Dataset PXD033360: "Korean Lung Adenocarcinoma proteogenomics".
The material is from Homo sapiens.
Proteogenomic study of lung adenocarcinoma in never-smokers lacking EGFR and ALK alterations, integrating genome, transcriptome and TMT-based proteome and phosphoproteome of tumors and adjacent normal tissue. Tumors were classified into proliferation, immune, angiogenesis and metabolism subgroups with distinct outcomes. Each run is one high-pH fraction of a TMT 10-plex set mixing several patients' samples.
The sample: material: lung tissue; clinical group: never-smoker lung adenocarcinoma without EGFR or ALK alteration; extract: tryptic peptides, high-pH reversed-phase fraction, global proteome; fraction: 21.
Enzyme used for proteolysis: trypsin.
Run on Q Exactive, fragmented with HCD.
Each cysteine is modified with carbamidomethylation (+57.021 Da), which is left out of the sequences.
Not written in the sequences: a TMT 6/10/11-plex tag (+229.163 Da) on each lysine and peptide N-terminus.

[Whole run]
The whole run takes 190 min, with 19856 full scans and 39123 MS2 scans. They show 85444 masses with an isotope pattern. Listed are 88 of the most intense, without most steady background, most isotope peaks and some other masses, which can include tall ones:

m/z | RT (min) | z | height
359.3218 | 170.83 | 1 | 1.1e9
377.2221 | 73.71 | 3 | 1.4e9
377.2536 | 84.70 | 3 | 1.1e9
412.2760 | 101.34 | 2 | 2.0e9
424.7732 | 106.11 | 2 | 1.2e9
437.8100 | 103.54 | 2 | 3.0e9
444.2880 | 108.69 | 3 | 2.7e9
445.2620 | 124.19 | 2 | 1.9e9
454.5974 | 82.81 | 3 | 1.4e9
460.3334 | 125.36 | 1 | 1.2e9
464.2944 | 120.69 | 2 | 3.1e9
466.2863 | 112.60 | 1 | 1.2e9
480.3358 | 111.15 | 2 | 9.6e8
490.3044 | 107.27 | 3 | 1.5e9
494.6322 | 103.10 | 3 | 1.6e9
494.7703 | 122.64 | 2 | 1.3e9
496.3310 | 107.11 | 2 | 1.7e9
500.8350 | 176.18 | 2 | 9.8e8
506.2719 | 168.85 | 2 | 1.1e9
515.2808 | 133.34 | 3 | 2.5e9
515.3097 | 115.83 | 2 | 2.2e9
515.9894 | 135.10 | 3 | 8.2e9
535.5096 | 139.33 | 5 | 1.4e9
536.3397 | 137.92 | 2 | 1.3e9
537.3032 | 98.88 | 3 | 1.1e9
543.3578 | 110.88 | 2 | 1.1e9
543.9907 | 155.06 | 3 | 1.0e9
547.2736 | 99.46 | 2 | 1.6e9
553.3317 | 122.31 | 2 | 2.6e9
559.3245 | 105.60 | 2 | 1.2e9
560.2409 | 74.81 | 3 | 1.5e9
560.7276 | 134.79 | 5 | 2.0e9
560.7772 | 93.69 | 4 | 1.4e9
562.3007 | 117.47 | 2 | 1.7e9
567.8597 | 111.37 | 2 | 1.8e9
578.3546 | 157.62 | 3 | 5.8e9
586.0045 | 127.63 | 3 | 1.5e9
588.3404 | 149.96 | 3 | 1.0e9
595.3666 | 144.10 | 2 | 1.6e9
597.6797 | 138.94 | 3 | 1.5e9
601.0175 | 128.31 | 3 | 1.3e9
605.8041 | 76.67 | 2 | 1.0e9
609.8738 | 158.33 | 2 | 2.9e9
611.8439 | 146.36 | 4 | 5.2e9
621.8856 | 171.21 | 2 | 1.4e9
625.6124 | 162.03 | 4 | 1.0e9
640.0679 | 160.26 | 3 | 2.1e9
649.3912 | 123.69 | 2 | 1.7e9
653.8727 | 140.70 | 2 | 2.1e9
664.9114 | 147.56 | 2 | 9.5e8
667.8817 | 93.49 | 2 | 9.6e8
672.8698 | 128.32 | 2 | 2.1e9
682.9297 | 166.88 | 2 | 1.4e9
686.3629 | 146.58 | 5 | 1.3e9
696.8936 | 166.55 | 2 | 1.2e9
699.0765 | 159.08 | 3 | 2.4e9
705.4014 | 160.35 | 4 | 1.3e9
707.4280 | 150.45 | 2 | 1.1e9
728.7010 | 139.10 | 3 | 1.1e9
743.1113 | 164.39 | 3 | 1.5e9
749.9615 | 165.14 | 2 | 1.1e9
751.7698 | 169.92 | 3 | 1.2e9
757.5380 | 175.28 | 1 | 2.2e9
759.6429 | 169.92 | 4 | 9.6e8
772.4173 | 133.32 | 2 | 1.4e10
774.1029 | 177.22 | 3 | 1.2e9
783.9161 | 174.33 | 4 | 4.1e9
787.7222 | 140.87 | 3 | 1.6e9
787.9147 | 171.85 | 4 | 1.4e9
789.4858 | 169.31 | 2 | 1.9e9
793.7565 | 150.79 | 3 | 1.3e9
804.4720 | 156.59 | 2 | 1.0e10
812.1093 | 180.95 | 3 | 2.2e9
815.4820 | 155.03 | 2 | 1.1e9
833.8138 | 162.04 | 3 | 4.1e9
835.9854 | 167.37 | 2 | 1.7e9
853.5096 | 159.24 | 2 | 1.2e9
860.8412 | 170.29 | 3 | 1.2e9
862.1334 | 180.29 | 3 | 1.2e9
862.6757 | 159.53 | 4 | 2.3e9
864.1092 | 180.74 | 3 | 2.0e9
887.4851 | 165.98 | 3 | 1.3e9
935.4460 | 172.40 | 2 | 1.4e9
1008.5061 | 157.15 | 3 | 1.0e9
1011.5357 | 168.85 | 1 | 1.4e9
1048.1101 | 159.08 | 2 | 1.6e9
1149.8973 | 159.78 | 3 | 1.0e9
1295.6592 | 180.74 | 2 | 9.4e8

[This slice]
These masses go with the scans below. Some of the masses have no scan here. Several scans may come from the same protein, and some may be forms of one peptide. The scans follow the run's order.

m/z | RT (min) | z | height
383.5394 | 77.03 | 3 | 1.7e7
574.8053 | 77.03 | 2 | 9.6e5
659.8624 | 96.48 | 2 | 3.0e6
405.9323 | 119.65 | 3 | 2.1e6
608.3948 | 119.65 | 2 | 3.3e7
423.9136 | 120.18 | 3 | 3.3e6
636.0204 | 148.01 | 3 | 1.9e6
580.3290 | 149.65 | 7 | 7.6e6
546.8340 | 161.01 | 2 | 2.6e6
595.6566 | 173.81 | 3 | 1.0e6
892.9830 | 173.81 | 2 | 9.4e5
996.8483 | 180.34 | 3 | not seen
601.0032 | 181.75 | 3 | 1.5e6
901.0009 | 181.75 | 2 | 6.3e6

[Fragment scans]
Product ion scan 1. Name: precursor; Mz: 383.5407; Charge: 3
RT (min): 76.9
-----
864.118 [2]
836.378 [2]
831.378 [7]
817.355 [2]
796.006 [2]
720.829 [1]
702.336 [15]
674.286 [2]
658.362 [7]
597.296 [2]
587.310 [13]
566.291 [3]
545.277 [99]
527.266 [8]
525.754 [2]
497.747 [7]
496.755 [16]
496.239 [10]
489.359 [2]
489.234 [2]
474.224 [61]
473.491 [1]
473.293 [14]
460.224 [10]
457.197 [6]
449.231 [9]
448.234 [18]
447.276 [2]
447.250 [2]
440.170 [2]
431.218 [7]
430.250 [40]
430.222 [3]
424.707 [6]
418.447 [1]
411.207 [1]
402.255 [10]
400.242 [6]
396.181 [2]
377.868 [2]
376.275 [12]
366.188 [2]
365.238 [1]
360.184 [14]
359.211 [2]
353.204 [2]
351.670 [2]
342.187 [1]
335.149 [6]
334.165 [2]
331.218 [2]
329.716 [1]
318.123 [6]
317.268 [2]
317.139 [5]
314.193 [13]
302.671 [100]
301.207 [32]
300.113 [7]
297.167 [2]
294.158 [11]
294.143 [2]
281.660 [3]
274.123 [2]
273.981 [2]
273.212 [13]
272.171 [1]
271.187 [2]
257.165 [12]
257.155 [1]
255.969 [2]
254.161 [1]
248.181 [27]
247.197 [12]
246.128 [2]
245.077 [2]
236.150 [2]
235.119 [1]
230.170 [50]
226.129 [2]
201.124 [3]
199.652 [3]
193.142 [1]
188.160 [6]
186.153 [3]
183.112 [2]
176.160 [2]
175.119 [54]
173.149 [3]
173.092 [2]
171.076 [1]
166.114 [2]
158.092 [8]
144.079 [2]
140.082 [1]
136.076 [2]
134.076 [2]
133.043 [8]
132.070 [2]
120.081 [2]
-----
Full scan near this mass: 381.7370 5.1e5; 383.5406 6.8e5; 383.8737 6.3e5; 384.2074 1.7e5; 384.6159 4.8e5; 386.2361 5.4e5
Call: AEDLCRR
Estimated probability: 99%
Could also be: none
Protein: Signal recognition particle subunit SRP72 (SRP72, O76094)
Fragment assignments: immonium C(cam) = 133.043; y1-NH3 = 158.092; y2++ = 166.114; y1 = 175.119; cleaved tag = 230.170; internal ED = 245.077; y3++ = 246.128; a1 = 273.212; internal LC = 274.123; y4-NH3++ = 294.158; b1 = 301.207; y4++ = 302.671; y2-NH3 = 314.193; internal CR = 317.139; y2 = 331.218; y5-NH3++ = 351.670; y5++ = 360.184; p-NH3+++ = 377.868; a2 = 402.255; y6++ = 424.707; internal LCR = 430.222; b2 = 430.250; y3-NH3 = 474.224; b3-H2O = 527.266; b3 = 545.277; y4-NH3 = 587.310; b4 = 658.362; y5-NH3 = 702.336; y6-NH3 = 831.378

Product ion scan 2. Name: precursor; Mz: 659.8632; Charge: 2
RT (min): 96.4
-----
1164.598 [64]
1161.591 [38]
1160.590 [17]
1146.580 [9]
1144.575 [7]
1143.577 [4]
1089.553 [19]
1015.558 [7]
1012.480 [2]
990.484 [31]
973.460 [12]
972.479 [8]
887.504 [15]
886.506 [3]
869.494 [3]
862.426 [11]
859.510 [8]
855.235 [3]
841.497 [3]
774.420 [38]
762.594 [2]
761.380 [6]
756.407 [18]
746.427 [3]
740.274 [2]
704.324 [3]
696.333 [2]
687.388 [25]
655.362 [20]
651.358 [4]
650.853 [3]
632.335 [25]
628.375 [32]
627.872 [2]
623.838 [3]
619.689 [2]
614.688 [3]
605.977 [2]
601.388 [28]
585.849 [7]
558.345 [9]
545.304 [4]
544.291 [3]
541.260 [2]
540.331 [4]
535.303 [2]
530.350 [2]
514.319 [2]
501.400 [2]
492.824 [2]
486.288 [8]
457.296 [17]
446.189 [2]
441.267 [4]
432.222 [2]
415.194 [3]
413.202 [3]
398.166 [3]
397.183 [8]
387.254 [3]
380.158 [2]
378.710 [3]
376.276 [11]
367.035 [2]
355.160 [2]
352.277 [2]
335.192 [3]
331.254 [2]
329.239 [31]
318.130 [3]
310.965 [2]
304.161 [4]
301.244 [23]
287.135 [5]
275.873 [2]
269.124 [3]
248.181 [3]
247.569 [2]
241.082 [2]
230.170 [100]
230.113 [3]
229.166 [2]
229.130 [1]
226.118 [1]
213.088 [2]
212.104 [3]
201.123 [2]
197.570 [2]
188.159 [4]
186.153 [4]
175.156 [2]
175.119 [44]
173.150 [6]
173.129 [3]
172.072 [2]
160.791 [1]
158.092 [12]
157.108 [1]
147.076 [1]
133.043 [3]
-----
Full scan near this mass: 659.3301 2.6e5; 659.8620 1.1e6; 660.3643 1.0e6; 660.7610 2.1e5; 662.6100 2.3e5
Call: VQTESLQER
Estimated probability: 99%
Could also be: none
Protein: DNA mismatch repair protein Msh3 (MSH3, P20585)
Fragment assignments: y1-H2O = 157.108; y1-NH3 = 158.092; internal SL-CO = 173.129; y1 = 175.119; internal SL = 201.123; internal QT-H2O = 212.104; internal QT = 230.113; cleaved tag = 230.170; y2-NH3 = 287.135; a1 = 301.244; y2 = 304.161; internal TES = 318.130; b1 = 329.239; y3-NH3 = 415.194; y3 = 432.222; internal QTES = 446.189; b2 = 457.296; a3 = 530.350; b3-H2O = 540.331; y4 = 545.304; b3 = 558.345; y5 = 632.335; p-H2O++ = 650.853; p-H2O++ iso1 = 651.358; b4 = 687.388; a5 = 746.427; b5-H2O = 756.407; y6 = 761.380; b5 = 774.420; a6 = 859.510; y7 = 862.426; b6-H2O = 869.494; b6 = 887.504; y8-H2O = 972.479; y8-NH3 = 973.460; y8 = 990.484; b7 = 1015.558

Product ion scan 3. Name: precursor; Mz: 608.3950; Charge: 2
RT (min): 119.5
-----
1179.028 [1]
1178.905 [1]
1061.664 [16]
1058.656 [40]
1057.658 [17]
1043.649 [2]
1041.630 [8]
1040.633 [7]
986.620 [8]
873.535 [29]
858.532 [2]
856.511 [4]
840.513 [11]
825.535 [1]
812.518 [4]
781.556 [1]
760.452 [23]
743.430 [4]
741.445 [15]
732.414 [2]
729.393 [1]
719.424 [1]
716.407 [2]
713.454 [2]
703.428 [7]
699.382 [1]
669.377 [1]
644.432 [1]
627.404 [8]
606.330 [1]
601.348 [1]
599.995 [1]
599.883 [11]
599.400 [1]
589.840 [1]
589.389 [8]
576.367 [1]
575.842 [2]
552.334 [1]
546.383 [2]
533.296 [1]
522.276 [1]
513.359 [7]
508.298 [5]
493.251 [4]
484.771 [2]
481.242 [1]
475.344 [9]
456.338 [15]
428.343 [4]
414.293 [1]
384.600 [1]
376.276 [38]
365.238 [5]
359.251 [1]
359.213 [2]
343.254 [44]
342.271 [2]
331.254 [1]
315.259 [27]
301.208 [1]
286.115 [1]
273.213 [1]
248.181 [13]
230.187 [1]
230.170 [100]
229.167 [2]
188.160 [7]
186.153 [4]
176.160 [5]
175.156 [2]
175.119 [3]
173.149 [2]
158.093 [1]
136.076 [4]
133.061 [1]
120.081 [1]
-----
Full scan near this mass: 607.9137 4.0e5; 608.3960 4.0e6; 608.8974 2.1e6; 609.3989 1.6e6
Call: IIGNNVK
Estimated probability: 99%
Could also be: none
Protein: Glycerol-3-phosphate dehydrogenase 1-like protein (GPD1L, Q8N335)
Fragment assignments: cleaved tag = 230.170; internal GNN = 286.115; a1 = 315.259; b1 = 343.254; y1-NH3 = 359.251; y1 = 376.276; a2 = 428.343; b2 = 456.338; y2 = 475.344; b3 = 513.359; y3 = 589.389; p-NH3++ = 599.883; b4 = 627.404; y4 = 703.428; a5 = 713.454; b5 = 741.445; y5-NH3 = 743.430; y5 = 760.452; a6 = 812.518; b6 = 840.513; y6-NH3 = 856.511; y6 = 873.535

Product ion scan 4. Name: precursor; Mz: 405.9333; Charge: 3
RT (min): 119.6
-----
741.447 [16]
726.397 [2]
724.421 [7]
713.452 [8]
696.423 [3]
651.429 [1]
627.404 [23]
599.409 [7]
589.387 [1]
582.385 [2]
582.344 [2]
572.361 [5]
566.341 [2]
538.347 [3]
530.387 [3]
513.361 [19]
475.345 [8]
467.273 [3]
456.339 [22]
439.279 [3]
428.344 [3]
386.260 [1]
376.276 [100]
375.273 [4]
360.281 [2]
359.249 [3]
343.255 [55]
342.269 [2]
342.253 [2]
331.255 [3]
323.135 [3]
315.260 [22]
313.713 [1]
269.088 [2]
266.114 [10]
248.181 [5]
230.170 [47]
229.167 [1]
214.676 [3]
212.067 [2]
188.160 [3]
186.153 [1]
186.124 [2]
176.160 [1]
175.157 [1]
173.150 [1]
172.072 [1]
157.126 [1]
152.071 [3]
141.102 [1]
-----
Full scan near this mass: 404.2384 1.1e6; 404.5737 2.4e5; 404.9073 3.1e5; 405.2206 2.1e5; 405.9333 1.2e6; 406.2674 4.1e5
The same neutral mass as scan 3, in a different charge state and at about the same time. Recurring here: that scan's b1, b2, b3, b4, b5, y1, y2 and y3.
Call: IIGNNVK
Estimated probability: 99%
Could also be: none
Protein: Glycerol-3-phosphate dehydrogenase 1-like protein (GPD1L, Q8N335)
Fragment assignments: internal GN = 172.072; cleaved tag = 230.170; a1 = 315.260; b1 = 343.255; y1-NH3 = 359.249; y1 = 376.276; a2 = 428.344; b2 = 456.339; y2 = 475.345; b3 = 513.361; y3-NH3 = 572.361; y3 = 589.387; a4 = 599.409; b4 = 627.404; a5 = 713.452; b5-NH3 = 724.421; b5 = 741.447

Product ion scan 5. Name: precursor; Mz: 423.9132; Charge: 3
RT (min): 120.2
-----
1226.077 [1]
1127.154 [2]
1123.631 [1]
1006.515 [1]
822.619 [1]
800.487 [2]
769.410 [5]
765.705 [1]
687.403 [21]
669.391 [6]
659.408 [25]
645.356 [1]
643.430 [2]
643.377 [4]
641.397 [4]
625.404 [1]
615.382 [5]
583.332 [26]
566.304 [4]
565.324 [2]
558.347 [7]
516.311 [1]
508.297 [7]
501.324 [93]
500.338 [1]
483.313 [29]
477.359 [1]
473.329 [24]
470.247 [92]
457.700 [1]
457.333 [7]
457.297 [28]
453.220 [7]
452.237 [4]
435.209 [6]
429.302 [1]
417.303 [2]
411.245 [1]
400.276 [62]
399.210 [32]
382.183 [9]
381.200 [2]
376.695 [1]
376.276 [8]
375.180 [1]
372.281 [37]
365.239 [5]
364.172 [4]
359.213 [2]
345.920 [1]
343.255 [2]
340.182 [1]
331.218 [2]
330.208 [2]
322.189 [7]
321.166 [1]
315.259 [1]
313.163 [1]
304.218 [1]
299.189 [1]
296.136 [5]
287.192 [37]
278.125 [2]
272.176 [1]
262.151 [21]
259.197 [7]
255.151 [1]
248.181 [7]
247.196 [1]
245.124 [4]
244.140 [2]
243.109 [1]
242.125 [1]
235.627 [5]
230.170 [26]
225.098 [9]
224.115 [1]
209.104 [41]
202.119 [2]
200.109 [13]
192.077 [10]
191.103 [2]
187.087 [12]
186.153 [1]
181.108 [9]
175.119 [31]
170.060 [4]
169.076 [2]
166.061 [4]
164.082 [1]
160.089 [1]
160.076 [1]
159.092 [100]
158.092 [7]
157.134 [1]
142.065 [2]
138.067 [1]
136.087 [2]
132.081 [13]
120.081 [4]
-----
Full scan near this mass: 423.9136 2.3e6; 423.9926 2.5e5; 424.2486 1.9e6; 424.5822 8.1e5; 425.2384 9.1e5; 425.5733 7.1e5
Call: GLTWIAHSR
Estimated probability: 99%
Could also be: none
Protein: Pogo transposable element with ZNF domain (POGZ, Q7Z3K3)
Fragment assignments: y1-NH3 = 158.092; immonium W = 159.092; y1 = 175.119; internal AH-CO = 181.108; y3-H2O++ = 191.103; y3++ = 200.109; internal AH = 209.104; internal HS = 225.098; cleaved tag = 230.170; y4++ = 235.627; y2-H2O = 244.140; y2-NH3 = 245.124; a1 = 259.197; y2 = 262.151; internal AHS-H2O = 278.125; b1 = 287.192; internal AHS = 296.136; internal IAH = 322.189; a2 = 372.281; y6-NH3++ = 376.695; y3-H2O = 381.200; y3-NH3 = 382.183; y3 = 399.210; b2 = 400.276; y4-H2O = 452.237; y4-NH3 = 453.220; y4 = 470.247; a3 = 473.329; b3-H2O = 483.313; b3 = 501.324; y5-H2O = 565.324; y5-NH3 = 566.304; y5 = 583.332; a4 = 659.408; b4-H2O = 669.391; b4 = 687.403; y6 = 769.410; b5 = 800.487

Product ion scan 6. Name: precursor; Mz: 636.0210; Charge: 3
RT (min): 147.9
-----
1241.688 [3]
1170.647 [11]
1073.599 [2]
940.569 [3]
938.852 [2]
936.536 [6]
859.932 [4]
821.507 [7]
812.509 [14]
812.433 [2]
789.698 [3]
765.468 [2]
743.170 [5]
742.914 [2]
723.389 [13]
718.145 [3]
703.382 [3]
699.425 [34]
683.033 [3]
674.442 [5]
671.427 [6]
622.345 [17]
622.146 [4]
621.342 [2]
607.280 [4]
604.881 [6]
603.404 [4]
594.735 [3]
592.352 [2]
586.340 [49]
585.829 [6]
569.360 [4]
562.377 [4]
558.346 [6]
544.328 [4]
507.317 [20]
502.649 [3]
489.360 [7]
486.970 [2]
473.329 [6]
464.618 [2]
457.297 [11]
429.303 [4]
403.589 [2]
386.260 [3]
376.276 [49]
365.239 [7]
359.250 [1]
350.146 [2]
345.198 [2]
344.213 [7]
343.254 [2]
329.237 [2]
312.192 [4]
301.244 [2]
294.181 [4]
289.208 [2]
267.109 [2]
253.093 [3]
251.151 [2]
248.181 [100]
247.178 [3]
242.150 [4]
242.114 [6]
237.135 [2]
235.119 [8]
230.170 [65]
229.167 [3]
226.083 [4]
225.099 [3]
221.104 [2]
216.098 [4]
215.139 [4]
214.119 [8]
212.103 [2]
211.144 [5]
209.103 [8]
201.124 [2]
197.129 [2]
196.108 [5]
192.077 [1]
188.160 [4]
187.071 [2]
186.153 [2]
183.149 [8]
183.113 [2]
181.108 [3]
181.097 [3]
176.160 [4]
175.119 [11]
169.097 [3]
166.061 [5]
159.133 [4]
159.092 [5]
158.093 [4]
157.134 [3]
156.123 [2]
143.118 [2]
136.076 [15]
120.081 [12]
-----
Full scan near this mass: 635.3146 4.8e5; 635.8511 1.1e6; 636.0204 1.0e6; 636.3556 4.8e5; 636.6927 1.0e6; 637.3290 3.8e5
Call: NLEILQNQTDMK selected as M+1
Estimated probability: 95%
Could also be: none
Protein: DNA mismatch repair protein Msh3 (MSH3, P20585)
Fragment assignments: cleaved tag = 230.170; b1 = 344.213; y1-NH3 = 359.250; y1 = 376.276; a2 = 429.303; b2 = 457.297; y2 = 507.317; a3 = 558.346; b3 = 586.340; y3 = 622.345; a4 = 671.427; b4 = 699.425; y4 = 723.389; b5 = 812.509; b6 = 940.569

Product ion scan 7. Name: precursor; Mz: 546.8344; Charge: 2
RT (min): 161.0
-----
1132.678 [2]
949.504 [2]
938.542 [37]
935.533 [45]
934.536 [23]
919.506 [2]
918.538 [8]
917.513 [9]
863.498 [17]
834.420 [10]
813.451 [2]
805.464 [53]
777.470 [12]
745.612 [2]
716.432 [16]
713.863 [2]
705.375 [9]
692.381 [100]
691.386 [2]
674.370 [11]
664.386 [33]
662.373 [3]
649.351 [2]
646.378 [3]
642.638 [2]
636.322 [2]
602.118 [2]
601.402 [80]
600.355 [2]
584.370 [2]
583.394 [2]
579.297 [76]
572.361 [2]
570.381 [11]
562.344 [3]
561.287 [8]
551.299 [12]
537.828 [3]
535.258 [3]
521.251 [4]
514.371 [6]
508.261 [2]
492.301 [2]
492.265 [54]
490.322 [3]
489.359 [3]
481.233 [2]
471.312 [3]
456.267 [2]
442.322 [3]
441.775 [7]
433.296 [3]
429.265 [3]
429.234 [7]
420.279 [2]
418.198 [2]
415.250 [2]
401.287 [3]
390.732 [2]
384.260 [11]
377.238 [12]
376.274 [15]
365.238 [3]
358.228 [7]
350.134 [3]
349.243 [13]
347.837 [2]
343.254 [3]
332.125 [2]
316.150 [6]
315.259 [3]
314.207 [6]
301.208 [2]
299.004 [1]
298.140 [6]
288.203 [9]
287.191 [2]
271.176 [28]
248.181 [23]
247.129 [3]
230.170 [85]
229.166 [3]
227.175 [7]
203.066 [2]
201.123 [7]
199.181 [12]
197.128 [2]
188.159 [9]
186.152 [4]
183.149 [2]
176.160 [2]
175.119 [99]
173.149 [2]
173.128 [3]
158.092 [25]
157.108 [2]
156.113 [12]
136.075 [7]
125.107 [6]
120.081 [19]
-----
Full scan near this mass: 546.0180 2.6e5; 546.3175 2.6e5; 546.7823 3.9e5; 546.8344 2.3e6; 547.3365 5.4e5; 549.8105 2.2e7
Call: FDSLLLR
Estimated probability: 99%
Could also be: none
Protein: Zinc finger CCCH-type with G patch domain-containing protein (ZGPAT, Q8N5A5)
Fragment assignments: immonium F = 120.081; y1-H2O = 157.108; y1-NH3 = 158.092; internal SL-CO = 173.128; y1 = 175.119; internal LL-CO = 199.181; internal SL = 201.123; internal DS = 203.066; internal LL = 227.175; cleaved tag = 230.170; y2-NH3 = 271.176; y2 = 288.203; internal DSL-H2O = 298.140; y5++ = 301.208; internal SLL = 314.207; internal DSL = 316.150; a1 = 349.243; b1 = 377.238; y3-NH3 = 384.260; y3 = 401.287; internal DSLL = 429.234; b2 = 492.265; y4 = 514.371; p-H2O++ = 537.828; a3 = 551.299; b3-H2O = 561.287; b3 = 579.297; y5-H2O = 583.394; y5-NH3 = 584.370; y5 = 601.402; a4 = 664.386; b4-H2O = 674.370; b4 = 692.381; y6 = 716.432; a5 = 777.470; b5 = 805.464

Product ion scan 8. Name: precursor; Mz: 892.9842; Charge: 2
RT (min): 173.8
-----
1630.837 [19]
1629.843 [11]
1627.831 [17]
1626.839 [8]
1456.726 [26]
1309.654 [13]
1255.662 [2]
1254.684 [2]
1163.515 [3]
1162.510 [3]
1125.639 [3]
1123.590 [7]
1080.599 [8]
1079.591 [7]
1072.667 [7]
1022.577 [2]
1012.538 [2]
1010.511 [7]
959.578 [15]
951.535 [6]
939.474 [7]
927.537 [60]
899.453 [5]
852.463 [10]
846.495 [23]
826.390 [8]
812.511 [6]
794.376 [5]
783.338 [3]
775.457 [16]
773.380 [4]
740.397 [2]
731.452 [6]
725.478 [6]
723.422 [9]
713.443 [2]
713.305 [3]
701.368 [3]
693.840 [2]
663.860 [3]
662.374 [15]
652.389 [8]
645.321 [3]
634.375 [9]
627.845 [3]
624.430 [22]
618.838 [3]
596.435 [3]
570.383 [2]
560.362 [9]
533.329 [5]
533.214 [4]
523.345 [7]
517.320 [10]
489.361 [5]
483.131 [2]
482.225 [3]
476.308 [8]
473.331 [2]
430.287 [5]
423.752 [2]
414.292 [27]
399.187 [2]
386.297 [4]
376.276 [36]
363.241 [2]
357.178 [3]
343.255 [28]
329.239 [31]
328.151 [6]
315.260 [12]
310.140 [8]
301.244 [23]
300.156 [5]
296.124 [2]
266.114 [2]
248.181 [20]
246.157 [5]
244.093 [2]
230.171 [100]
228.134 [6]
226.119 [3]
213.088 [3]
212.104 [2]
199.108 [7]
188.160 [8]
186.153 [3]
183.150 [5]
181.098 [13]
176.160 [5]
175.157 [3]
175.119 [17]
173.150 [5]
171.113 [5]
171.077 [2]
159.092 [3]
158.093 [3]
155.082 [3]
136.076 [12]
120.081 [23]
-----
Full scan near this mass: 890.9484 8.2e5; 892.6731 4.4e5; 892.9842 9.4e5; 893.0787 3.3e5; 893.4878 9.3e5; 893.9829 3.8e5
Call: VFGELAILYNCTR
Estimated probability: 99%
Could also be: none
Protein: cGMP-dependent protein kinase 1 (PRKG1, Q13976)
Fragment assignments: immonium F = 120.081; immonium Y = 136.076; y1-NH3 = 158.093; y1 = 175.119; cleaved tag = 230.171; internal GEL = 300.156; a1 = 301.244; b1 = 329.239; b2 = 476.308; y4-NH3 = 533.214; b3 = 533.329; a4 = 634.375; b4 = 662.374; y5 = 713.305; b5 = 775.457; y6 = 826.390; b6 = 846.495; y7 = 939.474; b7 = 959.578; y8 = 1010.511; b8 = 1072.667; y9 = 1123.590; y11 = 1309.654; y12 = 1456.726

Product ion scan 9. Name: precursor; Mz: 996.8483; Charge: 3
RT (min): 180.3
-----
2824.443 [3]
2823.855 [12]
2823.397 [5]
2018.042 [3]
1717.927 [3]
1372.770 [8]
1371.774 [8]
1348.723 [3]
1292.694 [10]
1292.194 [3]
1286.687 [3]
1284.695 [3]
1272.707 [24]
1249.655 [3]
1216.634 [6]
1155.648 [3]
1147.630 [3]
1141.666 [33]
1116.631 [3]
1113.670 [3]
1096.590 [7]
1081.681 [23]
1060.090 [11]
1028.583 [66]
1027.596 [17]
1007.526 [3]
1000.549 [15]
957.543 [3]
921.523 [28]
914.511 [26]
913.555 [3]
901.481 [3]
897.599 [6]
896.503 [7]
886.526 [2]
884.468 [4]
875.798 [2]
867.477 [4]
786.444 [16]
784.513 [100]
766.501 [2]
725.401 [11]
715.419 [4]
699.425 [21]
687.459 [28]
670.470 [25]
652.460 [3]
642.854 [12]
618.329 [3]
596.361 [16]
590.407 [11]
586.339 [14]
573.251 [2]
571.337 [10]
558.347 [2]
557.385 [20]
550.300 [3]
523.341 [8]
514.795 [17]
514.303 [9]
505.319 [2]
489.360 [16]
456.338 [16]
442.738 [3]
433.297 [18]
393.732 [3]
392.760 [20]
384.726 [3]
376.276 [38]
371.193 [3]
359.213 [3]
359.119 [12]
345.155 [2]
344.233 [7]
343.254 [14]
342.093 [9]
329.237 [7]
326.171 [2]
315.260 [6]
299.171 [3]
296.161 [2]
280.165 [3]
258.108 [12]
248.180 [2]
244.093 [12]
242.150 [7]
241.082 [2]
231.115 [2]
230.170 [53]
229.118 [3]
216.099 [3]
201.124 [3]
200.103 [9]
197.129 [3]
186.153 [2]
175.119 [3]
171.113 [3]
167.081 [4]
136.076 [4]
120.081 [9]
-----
Call: NLELSQIQEIVDCMYPVEYGK selected as M+2
Estimated probability: 98%
Could also be: none
Protein: cGMP-dependent protein kinase 1 (PRKG1, Q13976)
Fragment assignments: immonium Y = 136.076; cleaved tag = 230.170; internal PVE = 326.171; internal IQE = 371.193; y1 = 376.276; y2 = 433.297; a3 = 558.347; b3 = 586.339; y3 = 596.361; b4 = 699.425; y4 = 725.401; b6-H2O = 896.503; b6 = 914.511; y6 = 921.523; b7 = 1027.596; b8 = 1155.648; b9 = 1284.695

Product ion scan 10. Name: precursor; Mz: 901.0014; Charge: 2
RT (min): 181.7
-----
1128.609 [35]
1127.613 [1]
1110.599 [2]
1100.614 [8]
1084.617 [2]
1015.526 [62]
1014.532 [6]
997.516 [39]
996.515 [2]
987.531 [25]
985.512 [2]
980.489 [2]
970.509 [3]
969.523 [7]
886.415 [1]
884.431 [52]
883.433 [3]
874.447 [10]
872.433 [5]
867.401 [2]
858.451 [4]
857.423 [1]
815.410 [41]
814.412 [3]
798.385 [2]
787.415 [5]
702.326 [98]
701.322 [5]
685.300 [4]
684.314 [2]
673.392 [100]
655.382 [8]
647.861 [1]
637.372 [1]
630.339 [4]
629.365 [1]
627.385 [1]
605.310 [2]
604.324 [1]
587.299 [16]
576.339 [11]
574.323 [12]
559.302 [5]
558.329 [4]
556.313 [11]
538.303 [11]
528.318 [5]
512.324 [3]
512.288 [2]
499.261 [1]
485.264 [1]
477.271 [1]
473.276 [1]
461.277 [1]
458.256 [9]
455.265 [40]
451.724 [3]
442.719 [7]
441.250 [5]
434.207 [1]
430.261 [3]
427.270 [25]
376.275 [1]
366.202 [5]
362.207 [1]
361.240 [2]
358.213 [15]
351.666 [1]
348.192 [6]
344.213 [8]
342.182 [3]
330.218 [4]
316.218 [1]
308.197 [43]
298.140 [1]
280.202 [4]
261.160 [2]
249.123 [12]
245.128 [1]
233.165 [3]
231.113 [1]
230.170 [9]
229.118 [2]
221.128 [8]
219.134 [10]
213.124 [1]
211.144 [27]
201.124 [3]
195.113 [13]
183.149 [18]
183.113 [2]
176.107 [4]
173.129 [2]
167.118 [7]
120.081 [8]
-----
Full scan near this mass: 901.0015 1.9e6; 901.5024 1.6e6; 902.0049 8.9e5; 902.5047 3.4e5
Call: NNEDISIIPPLFTV
Estimated probability: 99%
Could also be: none
Protein: Translocon-associated protein subunit delta (SSR4, P51571)
Fragment assignments: immonium F = 120.081; internal PP-CO = 167.118; internal IP-CO = 183.149; internal PP = 195.113; y2-H2O = 201.124; internal IP = 211.144; y2 = 219.134; internal FT-CO = 221.128; internal DI = 229.118; cleaved tag = 230.170; internal FT-H2O = 231.113; internal LF-CO = 233.165; internal FT = 249.123; internal LF = 261.160; internal IPP = 308.197; a1 = 316.218; b1 = 344.213; y3-H2O = 348.192; internal PLF = 358.213; internal LFT = 362.207; y3 = 366.202; a2 = 430.261; internal PPLF = 455.265; b2 = 458.256; y4-H2O = 461.277; internal PPLFT = 556.313; y5-H2O = 558.329; a3 = 559.302; y5 = 576.339; b3 = 587.299; y6-H2O = 655.382; y6 = 673.392; b4-H2O = 684.314; b4-NH3 = 685.300; b4 = 702.326; a5 = 787.415; b5-NH3 = 798.385; b5 = 815.410; b6-H2O = 884.431; a7 = 987.531; b7-H2O = 997.516; b7 = 1015.526; a8 = 1100.614; b8-H2O = 1110.599; b8 = 1128.609

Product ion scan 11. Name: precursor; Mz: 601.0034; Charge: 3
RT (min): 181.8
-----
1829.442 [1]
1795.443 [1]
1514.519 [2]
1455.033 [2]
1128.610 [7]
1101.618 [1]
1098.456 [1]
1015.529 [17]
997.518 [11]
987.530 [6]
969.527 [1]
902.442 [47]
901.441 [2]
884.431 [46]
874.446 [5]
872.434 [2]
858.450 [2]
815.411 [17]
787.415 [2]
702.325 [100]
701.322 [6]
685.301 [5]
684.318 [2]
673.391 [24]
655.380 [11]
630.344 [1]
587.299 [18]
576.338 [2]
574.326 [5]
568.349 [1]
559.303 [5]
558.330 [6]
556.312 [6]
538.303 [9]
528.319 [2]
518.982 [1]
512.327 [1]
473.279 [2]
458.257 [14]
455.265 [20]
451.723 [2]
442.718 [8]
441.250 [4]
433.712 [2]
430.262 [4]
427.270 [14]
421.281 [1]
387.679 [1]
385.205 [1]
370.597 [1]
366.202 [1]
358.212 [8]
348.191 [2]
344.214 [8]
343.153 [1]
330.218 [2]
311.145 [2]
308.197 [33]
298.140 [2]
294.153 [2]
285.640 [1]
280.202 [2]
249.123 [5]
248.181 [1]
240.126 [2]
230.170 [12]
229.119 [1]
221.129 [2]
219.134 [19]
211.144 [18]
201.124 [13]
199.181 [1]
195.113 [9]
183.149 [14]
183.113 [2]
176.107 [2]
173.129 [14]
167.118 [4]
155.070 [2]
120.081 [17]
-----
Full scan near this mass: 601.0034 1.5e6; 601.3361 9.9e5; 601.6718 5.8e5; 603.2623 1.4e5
Same neutral mass as scan 10, at another charge and at about the same time. Shared peaks include that scan's b4, b5, b7, b8, y2, y3, y5 and y6.
Call: NNEDISIIPPLFTV
Estimated probability: 99%
Could also be: none
Protein: Translocon-associated protein subunit delta (SSR4, P51571)
Fragment assignments: immonium F = 120.081; internal PP-CO = 167.118; internal IP-CO = 183.149; internal PP = 195.113; y2-H2O = 201.124; internal IP = 211.144; y2 = 219.134; internal FT-CO = 221.129; internal DI = 229.119; cleaved tag = 230.170; internal FT = 249.123; internal IPP = 308.197; b1 = 344.214; y3-H2O = 348.191; internal PLF = 358.212; y3 = 366.202; internal IIPP = 421.281; a2 = 430.262; internal PPLF = 455.265; b2 = 458.257; internal PPLFT = 556.312; y5-H2O = 558.330; a3 = 559.303; y5 = 576.338; b3 = 587.299; y6-H2O = 655.380; y6 = 673.391; b4-H2O = 684.318; b4-NH3 = 685.301; b4 = 702.325; a5 = 787.415; b5 = 815.411; a6 = 874.446; b6-H2O = 884.431; b6 = 902.442; a7 = 987.530; b7-H2O = 997.518; b7 = 1015.529; b8 = 1128.610

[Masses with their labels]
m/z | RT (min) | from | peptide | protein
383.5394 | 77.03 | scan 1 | AEDLCRR | SRP72
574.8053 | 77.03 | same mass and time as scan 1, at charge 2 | AEDLCRR | SRP72
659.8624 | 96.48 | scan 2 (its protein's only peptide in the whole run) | VQTESLQER | MSH3 (rests on one peptide)
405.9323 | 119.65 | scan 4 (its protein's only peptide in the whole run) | IIGNNVK | GPD1L (rests on one peptide)
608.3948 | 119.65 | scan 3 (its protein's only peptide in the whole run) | IIGNNVK | GPD1L (rests on one peptide)
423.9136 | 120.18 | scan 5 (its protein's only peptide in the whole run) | GLTWIAHSR | POGZ (rests on one peptide)
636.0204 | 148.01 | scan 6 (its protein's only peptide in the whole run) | NLEILQNQTDMK selected as M+1 | MSH3 (rests on one peptide)
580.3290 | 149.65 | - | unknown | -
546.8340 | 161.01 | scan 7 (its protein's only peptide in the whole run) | FDSLLLR | ZGPAT (rests on one peptide)
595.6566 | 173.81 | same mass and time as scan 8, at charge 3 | VFGELAILYNCTR | PRKG1
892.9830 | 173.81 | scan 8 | VFGELAILYNCTR | PRKG1
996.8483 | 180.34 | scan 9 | NLELSQIQEIVDCMYPVEYGK selected as M+2 | PRKG1
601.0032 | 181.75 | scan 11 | NNEDISIIPPLFTV | SSR4
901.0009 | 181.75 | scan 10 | NNEDISIIPPLFTV | SSR4

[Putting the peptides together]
- Scans 2 and 6: 2 peptides of DNA mismatch repair protein Msh3 (MSH3, P20585). These scans cover residues 151-159 and 544-555 of its 1137 residues.
- Scans 8 and 9: 2 peptides of cGMP-dependent protein kinase 1 (PRKG1, Q13976). These scans cover residues 106-126 and 165-177 of its 671 residues.